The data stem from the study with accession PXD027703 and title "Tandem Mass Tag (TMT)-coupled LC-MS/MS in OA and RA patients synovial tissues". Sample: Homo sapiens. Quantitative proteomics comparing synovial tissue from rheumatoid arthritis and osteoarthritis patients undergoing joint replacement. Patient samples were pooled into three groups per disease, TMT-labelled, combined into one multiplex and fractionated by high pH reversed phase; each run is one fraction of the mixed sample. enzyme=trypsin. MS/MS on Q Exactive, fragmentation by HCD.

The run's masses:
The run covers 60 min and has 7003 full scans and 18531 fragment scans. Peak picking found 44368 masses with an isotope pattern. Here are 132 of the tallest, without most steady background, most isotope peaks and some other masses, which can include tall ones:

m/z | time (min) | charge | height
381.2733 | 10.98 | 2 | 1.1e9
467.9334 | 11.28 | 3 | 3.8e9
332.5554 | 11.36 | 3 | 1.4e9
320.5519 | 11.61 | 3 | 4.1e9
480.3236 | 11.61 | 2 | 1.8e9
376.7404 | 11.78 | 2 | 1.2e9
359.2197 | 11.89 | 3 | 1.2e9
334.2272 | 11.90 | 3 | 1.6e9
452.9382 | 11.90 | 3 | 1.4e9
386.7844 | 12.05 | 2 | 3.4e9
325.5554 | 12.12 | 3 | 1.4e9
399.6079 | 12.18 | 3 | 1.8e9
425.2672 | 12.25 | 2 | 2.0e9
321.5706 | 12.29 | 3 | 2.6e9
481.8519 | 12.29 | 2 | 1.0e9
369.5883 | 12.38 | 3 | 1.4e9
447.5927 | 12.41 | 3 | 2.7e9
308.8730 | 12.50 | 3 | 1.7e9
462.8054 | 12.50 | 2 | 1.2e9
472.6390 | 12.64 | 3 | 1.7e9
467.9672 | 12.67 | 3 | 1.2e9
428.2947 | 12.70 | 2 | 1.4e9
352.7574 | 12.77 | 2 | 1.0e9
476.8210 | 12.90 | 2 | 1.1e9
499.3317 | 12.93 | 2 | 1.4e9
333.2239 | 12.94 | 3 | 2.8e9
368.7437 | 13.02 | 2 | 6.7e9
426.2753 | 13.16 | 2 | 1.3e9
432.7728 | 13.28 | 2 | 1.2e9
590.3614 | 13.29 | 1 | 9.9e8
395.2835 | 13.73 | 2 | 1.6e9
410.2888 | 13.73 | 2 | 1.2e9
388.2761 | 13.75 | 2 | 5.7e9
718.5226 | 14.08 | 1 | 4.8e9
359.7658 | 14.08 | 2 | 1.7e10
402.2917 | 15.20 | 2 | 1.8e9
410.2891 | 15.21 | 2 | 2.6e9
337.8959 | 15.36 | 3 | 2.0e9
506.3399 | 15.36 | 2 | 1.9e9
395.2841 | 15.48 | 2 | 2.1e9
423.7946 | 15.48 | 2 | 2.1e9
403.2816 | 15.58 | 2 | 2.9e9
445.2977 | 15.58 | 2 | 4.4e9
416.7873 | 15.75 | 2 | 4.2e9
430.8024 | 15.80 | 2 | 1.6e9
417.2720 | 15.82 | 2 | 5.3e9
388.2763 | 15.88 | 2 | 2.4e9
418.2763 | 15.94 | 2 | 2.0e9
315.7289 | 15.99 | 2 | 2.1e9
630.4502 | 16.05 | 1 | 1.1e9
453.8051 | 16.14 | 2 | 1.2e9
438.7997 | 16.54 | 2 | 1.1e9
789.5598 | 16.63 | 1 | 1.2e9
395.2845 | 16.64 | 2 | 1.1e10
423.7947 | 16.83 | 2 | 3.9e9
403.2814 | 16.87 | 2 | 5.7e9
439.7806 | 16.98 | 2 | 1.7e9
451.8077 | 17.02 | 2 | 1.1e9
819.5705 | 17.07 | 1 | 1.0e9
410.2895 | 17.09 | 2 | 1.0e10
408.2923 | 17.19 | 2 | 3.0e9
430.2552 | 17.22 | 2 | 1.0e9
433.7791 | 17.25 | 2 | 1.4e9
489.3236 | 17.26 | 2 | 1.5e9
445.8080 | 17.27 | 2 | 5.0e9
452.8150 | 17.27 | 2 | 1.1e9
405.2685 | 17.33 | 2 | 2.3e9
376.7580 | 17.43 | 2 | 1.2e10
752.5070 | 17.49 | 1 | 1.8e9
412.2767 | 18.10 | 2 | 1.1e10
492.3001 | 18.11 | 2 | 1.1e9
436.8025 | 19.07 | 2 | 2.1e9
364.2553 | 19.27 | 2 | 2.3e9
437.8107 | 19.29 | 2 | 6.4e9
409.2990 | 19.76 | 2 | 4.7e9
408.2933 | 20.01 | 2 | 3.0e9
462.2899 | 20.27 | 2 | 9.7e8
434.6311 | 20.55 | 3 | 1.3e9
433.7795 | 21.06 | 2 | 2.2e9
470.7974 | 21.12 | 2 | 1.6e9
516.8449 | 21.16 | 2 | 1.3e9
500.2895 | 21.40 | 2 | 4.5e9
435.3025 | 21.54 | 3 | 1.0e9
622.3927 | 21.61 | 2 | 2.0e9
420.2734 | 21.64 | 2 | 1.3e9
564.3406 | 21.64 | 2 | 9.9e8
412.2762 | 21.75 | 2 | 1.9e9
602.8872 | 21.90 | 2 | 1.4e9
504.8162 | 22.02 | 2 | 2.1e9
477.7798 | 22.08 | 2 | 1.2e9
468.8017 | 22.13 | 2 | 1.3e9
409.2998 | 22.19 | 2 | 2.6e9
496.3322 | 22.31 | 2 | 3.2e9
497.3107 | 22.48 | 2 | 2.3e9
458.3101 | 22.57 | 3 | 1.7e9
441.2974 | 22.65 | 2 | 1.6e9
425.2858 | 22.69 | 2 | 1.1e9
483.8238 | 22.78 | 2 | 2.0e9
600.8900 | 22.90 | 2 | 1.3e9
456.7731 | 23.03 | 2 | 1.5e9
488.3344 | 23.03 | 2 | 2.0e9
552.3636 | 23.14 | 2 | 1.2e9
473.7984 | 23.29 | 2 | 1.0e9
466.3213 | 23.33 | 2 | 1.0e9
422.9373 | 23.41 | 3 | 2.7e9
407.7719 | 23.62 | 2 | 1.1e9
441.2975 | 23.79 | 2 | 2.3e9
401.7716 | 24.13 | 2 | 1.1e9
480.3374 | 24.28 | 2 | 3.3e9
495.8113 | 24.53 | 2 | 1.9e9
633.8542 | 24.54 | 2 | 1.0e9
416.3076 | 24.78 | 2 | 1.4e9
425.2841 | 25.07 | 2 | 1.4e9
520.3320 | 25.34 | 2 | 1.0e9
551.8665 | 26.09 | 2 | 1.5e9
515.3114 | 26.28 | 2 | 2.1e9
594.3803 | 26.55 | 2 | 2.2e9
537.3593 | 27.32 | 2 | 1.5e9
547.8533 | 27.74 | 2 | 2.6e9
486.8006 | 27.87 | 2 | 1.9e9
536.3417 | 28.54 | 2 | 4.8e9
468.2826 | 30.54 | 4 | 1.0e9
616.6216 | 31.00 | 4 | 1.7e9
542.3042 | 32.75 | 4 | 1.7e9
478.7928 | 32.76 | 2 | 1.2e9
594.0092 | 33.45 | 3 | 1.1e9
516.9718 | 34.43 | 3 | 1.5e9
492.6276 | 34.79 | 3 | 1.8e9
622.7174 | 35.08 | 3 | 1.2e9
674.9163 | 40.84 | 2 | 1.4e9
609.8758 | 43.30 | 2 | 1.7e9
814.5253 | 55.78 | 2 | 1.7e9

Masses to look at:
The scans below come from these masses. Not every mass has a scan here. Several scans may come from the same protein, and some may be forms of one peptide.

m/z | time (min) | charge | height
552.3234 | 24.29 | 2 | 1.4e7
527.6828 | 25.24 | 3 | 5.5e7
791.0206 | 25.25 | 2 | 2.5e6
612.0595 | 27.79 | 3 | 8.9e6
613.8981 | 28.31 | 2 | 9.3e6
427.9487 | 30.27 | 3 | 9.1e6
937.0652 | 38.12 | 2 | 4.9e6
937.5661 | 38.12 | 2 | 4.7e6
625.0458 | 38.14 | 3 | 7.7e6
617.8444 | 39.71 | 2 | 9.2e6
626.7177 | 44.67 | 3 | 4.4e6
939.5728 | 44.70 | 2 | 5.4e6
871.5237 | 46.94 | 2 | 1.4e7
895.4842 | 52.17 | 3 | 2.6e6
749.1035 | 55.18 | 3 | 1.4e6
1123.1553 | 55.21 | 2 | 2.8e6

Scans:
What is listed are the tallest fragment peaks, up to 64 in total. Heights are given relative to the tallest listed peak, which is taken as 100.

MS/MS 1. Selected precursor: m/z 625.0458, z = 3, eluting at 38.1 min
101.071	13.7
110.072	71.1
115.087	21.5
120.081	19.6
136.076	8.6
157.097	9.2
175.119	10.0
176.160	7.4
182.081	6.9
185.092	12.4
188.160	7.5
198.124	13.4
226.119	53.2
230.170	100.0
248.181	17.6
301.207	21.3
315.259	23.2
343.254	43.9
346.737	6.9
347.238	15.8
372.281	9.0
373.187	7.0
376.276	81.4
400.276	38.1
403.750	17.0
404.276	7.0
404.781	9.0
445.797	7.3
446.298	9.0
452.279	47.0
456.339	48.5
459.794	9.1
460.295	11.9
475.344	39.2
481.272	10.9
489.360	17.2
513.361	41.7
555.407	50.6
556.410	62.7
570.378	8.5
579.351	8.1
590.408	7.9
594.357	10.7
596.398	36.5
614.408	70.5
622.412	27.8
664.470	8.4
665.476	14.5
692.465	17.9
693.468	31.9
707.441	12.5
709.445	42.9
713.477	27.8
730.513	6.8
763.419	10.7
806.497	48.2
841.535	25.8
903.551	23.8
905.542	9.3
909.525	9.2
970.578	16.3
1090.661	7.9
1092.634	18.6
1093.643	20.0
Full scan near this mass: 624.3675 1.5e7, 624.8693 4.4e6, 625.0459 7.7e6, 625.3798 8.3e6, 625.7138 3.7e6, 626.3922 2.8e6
Peaks accounted for: 376.276 [y(1)+ +K[TMT6plex]]; 475.344 [y(2)+ +V]; 622.412 [y(3)+ +F]; 709.445 [y(4)+ +S]; 806.497 [y(5)+ +P]; 403.750 [y(5)++]; 903.551 [y(6)+ +P]; 452.279 [y(6)++]; 301.207 [b(1)+ +[TMT6plex]-A]; 400.276 [b(2)+ +V]; 513.361 [b(3)+ +L]; 614.408 [b(4)+ +T]; 713.477 [b(5)+ +V]; 841.535 [b(6)+ +Q]; 970.578 [b(7)+ +E]; 596.398 [b(4)-H2O+]; 372.281 [a(2)+]; 157.097 [int. PS-CO]; 185.092 [int. PS]; 101.071 [imm. Q]; 120.081 [imm. F]; 230.170 [cleaved tag]
Top hit: [TMT6plex]-AVLTVQEPPSFVK[TMT6plex], 99%

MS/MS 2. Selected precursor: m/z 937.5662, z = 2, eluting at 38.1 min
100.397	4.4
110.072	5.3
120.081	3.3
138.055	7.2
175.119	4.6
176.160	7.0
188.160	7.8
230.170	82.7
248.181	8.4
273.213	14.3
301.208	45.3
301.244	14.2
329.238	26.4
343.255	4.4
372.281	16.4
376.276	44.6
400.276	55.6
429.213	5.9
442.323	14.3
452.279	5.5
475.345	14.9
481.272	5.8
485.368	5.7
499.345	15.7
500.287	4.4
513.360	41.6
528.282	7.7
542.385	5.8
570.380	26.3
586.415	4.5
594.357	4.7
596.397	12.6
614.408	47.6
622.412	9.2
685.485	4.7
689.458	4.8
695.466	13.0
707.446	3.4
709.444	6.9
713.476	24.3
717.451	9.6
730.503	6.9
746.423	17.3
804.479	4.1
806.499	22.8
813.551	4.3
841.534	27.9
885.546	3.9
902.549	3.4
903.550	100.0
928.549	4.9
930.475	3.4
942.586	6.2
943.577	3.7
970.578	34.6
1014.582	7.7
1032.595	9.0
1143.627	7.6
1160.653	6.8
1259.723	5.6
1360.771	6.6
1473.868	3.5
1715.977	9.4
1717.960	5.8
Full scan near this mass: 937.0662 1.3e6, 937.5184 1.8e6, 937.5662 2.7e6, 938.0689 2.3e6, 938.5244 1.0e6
Peaks accounted for: 376.276 [y(1)+ +K[TMT6plex]]; 475.345 [y(2)+ +V]; 622.412 [y(3)+ +F]; 709.444 [y(4)+ +S]; 806.499 [y(5)+ +P]; 903.550 [y(6)+ +P]; 452.279 [y(6)++]; 1032.595 [y(7)+ +E]; 1160.653 [y(8)+ +Q]; 1259.723 [y(9)+ +V]; 1360.771 [y(10)+ +T]; 301.208 [b(1)+ +[TMT6plex]-A]; 400.276 [b(2)+ +V]; 513.360 [b(3)+ +L]; 614.408 [b(4)+ +T]; 713.476 [b(5)+ +V]; 841.534 [b(6)+ +Q]; 970.578 [b(7)+ +E]; 885.546 [y(6)-H2O+]; 1014.582 [y(7)-H2O+]; 1143.627 [y(8)-NH3+]; 596.397 [b(4)-H2O+]; 695.466 [b(5)-H2O+]; 273.213 [a(1)+]; 372.281 [a(2)+]; 485.368 [a(3)+]; 586.415 [a(4)+]; 685.485 [a(5)+]; 942.586 [a(7)+]; 928.549 [precursor-NH3++]; 429.213 [int. PPSF]; 528.282 [int. PPSFV]; 120.081 [imm. F]; 230.170 [cleaved tag]
Top hit: [TMT6plex]-AVLTVQEPPSFVK[TMT6plex] as its M+1 isotope, 99%

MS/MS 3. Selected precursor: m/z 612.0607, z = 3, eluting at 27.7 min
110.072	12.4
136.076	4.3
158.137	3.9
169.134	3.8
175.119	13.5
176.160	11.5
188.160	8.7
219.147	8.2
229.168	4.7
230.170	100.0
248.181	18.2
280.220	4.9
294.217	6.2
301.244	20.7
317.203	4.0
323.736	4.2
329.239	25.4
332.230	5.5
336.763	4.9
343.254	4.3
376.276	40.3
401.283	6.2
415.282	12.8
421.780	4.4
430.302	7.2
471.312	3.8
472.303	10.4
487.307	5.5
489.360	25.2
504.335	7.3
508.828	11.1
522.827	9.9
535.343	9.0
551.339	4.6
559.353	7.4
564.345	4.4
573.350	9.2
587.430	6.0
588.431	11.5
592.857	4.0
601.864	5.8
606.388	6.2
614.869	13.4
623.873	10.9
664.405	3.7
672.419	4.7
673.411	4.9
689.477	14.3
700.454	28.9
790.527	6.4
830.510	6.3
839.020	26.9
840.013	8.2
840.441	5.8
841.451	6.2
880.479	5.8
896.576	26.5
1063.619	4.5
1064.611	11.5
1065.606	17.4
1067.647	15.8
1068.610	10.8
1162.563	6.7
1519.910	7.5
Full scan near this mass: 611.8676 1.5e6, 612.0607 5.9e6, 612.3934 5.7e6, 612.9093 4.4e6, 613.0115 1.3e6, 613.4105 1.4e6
Peaks accounted for: 376.276 [y(1)+ +K[TMT6plex]]; 489.360 [y(2)+ +L]; 588.431 [y(3)+ +V]; 689.477 [y(4)+ +T]; 790.527 [y(5)+ +T]; 587.430 [b(1)+ +[TMT6plex]-K[TMT6plex]]; 294.217 [b(1)++]; 415.282 [b(3)++ +IE]; 472.303 [b(4)++ +N]; 522.827 [b(5)++ +T]; 573.350 [b(6)++ +T]; 623.873 [b(7)++ +T]; 673.411 [b(8)++ +V]; 564.345 [b(6)-H2O++]; 614.869 [b(7)-H2O++]; 664.405 [b(8)-H2O++]; 606.388 [precursor-NH3+++]; 230.170 [cleaved tag]
Top hit: [TMT6plex]-K[TMT6plex]IENTTTVLK[TMT6plex], 99%

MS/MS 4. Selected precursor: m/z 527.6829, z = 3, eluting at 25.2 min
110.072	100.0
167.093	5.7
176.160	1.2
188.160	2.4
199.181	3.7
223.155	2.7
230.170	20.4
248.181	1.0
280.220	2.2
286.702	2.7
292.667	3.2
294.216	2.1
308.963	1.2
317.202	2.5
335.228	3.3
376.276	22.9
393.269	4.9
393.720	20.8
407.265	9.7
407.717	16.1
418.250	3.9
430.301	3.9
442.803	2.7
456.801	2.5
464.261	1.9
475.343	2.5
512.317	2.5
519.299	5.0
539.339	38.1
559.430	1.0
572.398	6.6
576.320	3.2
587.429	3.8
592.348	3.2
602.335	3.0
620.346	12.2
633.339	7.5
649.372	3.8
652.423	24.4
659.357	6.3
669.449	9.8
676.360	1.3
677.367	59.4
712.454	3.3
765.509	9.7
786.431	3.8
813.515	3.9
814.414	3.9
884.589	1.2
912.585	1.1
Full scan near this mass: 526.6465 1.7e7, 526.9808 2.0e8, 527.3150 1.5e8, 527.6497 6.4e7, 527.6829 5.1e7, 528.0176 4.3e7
Peaks accounted for: 376.276 [y(1)+ +K[TMT6plex]]; 475.343 [y(2)+ +V]; 572.398 [y(3)+ +P]; 286.702 [y(3)++]; 669.449 [y(4)+ +P]; 335.228 [y(4)++]; 587.429 [b(1)+ +[TMT6plex]-K[TMT6plex]]; 294.216 [b(1)++]; 813.515 [b(3)+ +PE]; 407.265 [b(3)++]; 912.585 [b(4)+ +V]; 456.801 [b(4)++]; 652.423 [y(4)-NH3+]; 559.430 [a(1)+]; 230.170 [cleaved tag]
Top hit: [TMT6plex]-K[TMT6plex]PEVPPVK[TMT6plex], 99%
Probable co-eluting peptide: [TMT6plex]-STTTGHLIYK[TMT6plex], 3+, precursor 526.98. Ions: 418.250 [b(2)+]; 519.299 [b(3)+]; 539.339 [y(2)+]; 620.346 [b(4)+]; 677.367 [b(5)+]; 765.509 [y(4)+]

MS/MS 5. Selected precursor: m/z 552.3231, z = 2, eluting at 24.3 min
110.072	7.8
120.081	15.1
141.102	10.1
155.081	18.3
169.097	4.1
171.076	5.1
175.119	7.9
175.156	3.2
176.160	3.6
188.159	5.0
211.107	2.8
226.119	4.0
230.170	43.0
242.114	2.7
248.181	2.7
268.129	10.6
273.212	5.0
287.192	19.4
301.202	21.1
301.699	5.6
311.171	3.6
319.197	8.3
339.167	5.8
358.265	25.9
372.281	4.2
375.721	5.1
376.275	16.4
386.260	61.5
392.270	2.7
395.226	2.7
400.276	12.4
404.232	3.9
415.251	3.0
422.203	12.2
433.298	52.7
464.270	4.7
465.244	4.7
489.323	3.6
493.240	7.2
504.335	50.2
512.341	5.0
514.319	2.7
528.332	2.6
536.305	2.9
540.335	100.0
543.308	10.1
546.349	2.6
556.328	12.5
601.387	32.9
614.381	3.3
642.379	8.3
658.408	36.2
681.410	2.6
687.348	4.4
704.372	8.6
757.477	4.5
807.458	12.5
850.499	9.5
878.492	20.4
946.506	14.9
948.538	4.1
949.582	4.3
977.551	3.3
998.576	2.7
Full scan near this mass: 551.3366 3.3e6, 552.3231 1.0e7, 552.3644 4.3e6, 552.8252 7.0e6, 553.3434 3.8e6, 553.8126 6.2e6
Peaks accounted for: 175.119 [y(1)+ +R]; 704.372 [y(6)+]; 400.276 [b(2)+ +[TMT6plex]-AV]; 681.410 [b(5)+ +PPS]; 493.240 [y(4)-NH3+]; 687.348 [y(6)-NH3+]; 273.212 [a(1)+]; 372.281 [a(2)+]; 120.081 [imm. F]; 230.170 [cleaved tag]
Top hit: [TMT6plex]-AVPPSFTR, 60%

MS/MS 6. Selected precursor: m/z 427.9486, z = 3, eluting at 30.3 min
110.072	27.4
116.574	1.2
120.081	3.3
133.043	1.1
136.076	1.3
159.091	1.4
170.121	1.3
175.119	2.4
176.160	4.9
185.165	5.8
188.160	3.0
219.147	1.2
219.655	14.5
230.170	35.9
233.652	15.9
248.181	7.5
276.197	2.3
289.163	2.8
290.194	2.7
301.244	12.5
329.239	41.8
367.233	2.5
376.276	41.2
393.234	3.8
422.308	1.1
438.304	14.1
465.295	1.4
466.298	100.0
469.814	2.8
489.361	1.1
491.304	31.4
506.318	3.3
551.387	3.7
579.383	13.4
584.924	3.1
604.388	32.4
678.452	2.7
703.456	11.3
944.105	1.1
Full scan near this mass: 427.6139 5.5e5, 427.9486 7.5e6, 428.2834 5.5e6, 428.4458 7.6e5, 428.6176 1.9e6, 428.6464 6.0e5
Peaks accounted for: 376.276 [y(1)+ +K[TMT6plex]]; 491.304 [y(2)+ +D]; 604.388 [y(3)+ +I]; 703.456 [y(4)+ +V]; 329.239 [b(1)+ +[TMT6plex]-V]; 466.298 [b(2)+ +H]; 233.652 [b(2)++]; 579.383 [b(3)+ +I]; 290.194 [b(3)++]; 678.452 [b(4)+ +V]; 301.244 [a(1)+]; 438.304 [a(2)+]; 551.387 [a(3)+]; 110.072 [imm. H]; 230.170 [cleaved tag]
Top hit: [TMT6plex]-VHIVIDK[TMT6plex], 99%

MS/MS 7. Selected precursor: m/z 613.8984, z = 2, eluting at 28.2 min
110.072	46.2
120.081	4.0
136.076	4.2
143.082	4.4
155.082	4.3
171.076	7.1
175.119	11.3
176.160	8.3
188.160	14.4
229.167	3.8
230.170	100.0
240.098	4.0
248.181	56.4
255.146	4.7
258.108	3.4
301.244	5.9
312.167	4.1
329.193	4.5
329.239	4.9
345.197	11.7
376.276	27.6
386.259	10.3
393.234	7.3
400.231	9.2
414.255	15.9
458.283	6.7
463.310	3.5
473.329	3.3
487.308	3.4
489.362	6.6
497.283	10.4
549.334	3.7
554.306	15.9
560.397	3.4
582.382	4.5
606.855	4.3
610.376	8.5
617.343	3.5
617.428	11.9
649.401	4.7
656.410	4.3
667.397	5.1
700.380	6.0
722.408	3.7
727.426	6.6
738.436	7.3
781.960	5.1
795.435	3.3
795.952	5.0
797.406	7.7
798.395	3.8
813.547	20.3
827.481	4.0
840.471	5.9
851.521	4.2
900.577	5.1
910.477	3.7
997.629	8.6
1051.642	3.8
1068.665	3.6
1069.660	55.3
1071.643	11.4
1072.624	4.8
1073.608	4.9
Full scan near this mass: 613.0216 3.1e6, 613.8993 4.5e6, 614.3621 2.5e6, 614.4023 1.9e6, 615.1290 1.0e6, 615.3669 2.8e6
Peaks accounted for: 376.276 [y(1)+ +K[TMT6plex]]; 489.362 [y(2)+ +L]; 560.397 [y(3)+ +A]; 617.428 [y(4)+ +G]; 813.547 [y(6)+ +PV]; 900.577 [y(7)+ +S]; 414.255 [b(2)+ +[TMT6plex]-PS]; 610.376 [b(4)+ +PV]; 667.397 [b(5)+ +G]; 738.436 [b(6)+ +A]; 851.521 [b(7)+ +L]; 386.259 [a(2)+]; 582.382 [a(4)+]; 230.170 [cleaved tag]
Top hit: [TMT6plex]-PSPVGALK[TMT6plex], 98%

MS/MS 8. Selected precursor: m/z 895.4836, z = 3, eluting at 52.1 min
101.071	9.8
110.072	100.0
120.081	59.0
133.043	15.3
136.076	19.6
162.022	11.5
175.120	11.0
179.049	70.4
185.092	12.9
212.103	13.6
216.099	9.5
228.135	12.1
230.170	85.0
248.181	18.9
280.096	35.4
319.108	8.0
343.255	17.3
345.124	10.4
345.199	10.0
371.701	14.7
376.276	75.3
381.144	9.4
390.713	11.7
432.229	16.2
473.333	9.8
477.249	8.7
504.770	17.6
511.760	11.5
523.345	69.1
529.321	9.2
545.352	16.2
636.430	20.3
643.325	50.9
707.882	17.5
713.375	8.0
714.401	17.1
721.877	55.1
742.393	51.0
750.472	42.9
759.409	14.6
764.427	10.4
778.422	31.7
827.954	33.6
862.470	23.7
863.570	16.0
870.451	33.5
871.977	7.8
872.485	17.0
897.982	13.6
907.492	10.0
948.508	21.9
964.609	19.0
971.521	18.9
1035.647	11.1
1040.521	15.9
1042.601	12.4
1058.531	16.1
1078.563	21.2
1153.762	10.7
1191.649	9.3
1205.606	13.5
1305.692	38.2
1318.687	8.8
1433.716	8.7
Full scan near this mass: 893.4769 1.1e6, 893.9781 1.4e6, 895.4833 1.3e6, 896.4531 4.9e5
Peaks accounted for: 376.276 [y(1)+ +K[TMT6plex]]; 523.345 [y(2)+ +F]; 636.430 [y(3)+ +I]; 750.472 [y(4)+ +N]; 964.609 [y(6)+ +TL]; 1035.647 [y(7)+ +A]; 907.492 [y(14)++]; 971.521 [y(15)++ +Q]; 345.199 [b(1)+ +[TMT6plex]-D]; 432.229 [b(2)+ +S]; 643.325 [b(4)+ +PN]; 742.393 [b(5)+ +V]; 870.451 [b(6)+ +Q]; 1058.531 [b(8)+ +TS]; 1205.606 [b(9)+ +F]; 1318.687 [b(10)+ +L]; 1433.716 [b(11)+ +D]; 1040.521 [b(8)-H2O+]; 714.401 [a(5)+]; 101.071 [imm. Q]; 120.081 [imm. F]; 230.170 [cleaved tag]
Top hit: [TMT6plex]-DSPNVQTSFLDNTATLNIFK[TMT6plex] as its M+1 isotope, 95%

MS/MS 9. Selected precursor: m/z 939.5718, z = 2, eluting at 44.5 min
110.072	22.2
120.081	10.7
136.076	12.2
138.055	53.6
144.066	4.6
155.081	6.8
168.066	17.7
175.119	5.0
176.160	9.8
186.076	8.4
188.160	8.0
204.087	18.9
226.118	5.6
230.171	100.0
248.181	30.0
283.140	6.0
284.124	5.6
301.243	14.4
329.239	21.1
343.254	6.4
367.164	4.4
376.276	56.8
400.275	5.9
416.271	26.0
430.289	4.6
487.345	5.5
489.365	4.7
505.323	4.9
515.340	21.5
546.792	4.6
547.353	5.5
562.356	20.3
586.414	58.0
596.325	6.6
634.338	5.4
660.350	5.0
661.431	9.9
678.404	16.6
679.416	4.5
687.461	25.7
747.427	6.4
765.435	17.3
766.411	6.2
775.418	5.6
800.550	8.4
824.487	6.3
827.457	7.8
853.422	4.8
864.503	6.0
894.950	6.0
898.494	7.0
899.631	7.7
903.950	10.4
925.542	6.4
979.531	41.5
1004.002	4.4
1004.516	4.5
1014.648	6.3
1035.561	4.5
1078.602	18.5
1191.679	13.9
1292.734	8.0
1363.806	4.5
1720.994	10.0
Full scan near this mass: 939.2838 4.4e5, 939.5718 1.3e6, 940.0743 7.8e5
Peaks accounted for: 376.276 [y(1)+ +K[TMT6plex]]; 489.365 [y(2)+ +L]; 586.414 [y(3)+ +P]; 687.461 [y(4)+ +T]; 800.550 [y(5)+ +I]; 1014.648 [y(7)+ +DV]; 1363.806 [y(10)+ +YSV]; 329.239 [b(1)+ +[TMT6plex]-V]; 416.271 [b(2)+ +S]; 515.340 [b(3)+ +V]; 678.404 [b(4)+ +Y]; 765.435 [b(5)+ +S]; 864.503 [b(6)+ +V]; 979.531 [b(7)+ +D]; 1078.602 [b(8)+ +V]; 1191.679 [b(9)+ +I]; 1292.734 [b(10)+ +T]; 747.427 [b(5)-H2O+]; 301.243 [a(1)+]; 487.345 [a(3)+]; 136.076 [imm. Y]; 230.171 [cleaved tag]
Top hit: [TMT6plex]-VSVYSVDVITPLK[TMT6plex], 99%

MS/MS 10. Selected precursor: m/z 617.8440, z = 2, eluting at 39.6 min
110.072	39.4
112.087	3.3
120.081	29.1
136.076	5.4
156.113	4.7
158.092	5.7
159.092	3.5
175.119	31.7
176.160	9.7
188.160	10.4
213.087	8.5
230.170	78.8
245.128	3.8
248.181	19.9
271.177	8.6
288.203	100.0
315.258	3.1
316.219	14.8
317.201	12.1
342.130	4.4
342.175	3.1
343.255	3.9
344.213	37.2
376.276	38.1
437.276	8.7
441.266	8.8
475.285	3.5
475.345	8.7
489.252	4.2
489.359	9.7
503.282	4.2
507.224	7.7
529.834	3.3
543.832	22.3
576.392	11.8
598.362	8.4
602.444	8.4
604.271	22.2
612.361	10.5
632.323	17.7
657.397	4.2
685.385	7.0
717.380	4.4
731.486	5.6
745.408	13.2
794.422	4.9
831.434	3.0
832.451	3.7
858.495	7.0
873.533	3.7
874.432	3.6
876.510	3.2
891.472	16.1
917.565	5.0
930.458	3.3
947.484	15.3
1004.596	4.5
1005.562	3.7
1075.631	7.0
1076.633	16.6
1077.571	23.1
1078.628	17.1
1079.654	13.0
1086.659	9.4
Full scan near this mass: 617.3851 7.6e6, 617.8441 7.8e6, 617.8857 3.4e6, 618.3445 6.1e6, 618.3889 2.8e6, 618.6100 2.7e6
Peaks accounted for: 175.119 [y(1)+ +R]; 288.203 [y(2)+ +I]; 794.422 [y(6)+]; 891.472 [y(7)+ +P]; 344.213 [b(1)+ +[TMT6plex]-N]; 441.266 [b(2)+ +P]; 685.385 [b(4)+ +PF]; 832.451 [b(5)+ +F]; 947.484 [b(6)+ +D]; 158.092 [y(1)-NH3+]; 271.177 [y(2)-NH3+]; 930.458 [b(6)-NH3+]; 316.219 [a(1)+]; 657.397 [a(4)+]; 489.252 [int. PPFF]; 507.224 [int. PFFD]; 112.087 [imm. R-NH3]; 120.081 [imm. F]; 230.170 [cleaved tag]
Top hit: [TMT6plex]-NPPFFDIR, 99%

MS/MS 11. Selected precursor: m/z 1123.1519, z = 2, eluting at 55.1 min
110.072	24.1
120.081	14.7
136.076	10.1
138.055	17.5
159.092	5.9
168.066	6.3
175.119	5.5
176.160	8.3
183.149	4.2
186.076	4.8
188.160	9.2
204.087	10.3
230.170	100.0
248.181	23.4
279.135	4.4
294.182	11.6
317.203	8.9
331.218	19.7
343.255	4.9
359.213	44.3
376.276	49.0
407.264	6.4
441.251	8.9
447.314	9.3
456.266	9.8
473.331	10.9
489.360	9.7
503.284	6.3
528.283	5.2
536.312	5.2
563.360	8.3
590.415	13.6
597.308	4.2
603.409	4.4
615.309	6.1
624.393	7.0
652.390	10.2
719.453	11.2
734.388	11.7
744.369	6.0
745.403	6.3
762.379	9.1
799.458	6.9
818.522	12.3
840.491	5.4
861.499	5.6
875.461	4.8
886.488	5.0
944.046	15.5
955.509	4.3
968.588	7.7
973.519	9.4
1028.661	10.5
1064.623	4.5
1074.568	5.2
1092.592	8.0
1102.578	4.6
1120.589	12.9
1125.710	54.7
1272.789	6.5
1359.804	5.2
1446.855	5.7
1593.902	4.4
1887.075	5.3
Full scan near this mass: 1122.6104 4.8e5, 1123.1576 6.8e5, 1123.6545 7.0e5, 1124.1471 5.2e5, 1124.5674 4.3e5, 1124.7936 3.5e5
Peaks accounted for: 376.276 [y(1)+ +K[TMT6plex]]; 489.360 [y(2)+ +L]; 590.415 [y(3)+ +T]; 719.453 [y(4)+ +E]; 818.522 [y(5)+ +V]; 1028.661 [y(7)+ +PI]; 1125.710 [y(8)+ +P]; 563.360 [y(8)++]; 1272.789 [y(9)+ +F]; 1359.804 [y(10)+ +S]; 1446.855 [y(11)+ +S]; 1593.902 [y(12)+ +F]; 1887.075 [y(15)+ +PPV]; 944.046 [y(15)++]; 359.213 [b(1)+ +[TMT6plex]-E]; 456.266 [b(2)+ +P]; 652.390 [b(4)+ +PV]; 799.458 [b(5)+ +F]; 886.488 [b(6)+ +S]; 973.519 [b(7)+ +S]; 1120.589 [b(8)+ +F]; 955.509 [b(7)-H2O+]; 1102.578 [b(8)-H2O+]; 331.218 [a(1)+]; 624.393 [a(4)+]; 1092.592 [a(8)+]; 294.182 [int. PPV]; 407.264 [int. PPIV]; 441.251 [int. PPVF]; 528.283 [int. PPVFS]; 536.312 [int. PPIVE]; 120.081 [imm. F]; 230.170 [cleaved tag]
Top hit: [TMT6plex]-EPPVFSSFPPIVETLK[TMT6plex], 99%

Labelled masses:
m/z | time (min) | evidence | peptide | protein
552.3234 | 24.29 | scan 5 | [TMT6plex]-AVPPSFTR (uncertain) | TTN, if the peptide is right
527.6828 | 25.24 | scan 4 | [TMT6plex]-K[TMT6plex]PEVPPVK[TMT6plex] | a variant or close relative of TTN
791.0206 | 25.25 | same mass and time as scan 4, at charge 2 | [TMT6plex]-K[TMT6plex]PEVPPVK[TMT6plex] | a variant or close relative of TTN
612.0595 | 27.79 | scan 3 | [TMT6plex]-K[TMT6plex]IENTTTVLK[TMT6plex] | TTN
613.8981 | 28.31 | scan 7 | [TMT6plex]-PSPVGALK[TMT6plex] | TTN (or a close relative)
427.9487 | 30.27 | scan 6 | [TMT6plex]-VHIVIDK[TMT6plex] | TTN
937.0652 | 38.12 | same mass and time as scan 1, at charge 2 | [TMT6plex]-AVLTVQEPPSFVK[TMT6plex] | TTN
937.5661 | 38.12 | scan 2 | [TMT6plex]-AVLTVQEPPSFVK[TMT6plex] as its M+1 isotope | TTN
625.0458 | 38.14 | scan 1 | [TMT6plex]-AVLTVQEPPSFVK[TMT6plex] | TTN
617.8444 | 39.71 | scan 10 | [TMT6plex]-NPPFFDIR | TTN
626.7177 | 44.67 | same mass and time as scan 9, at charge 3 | [TMT6plex]-VSVYSVDVITPLK[TMT6plex] | TTN
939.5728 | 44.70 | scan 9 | [TMT6plex]-VSVYSVDVITPLK[TMT6plex] | TTN
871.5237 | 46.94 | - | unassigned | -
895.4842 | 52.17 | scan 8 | [TMT6plex]-DSPNVQTSFLDNTATLNIFK[TMT6plex] as its M+1 isotope | TTN
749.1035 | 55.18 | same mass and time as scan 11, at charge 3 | [TMT6plex]-EPPVFSSFPPIVETLK[TMT6plex] | TTN
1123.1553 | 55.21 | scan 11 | [TMT6plex]-EPPVFSSFPPIVETLK[TMT6plex] | TTN

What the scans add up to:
- Scans 1, 2, 3, 4, 6, 7, 8, 9, 10 and 11: 9 peptides of Titin (TTN, Q8WZ42) or of its close relatives. Scan 5 may belong here too.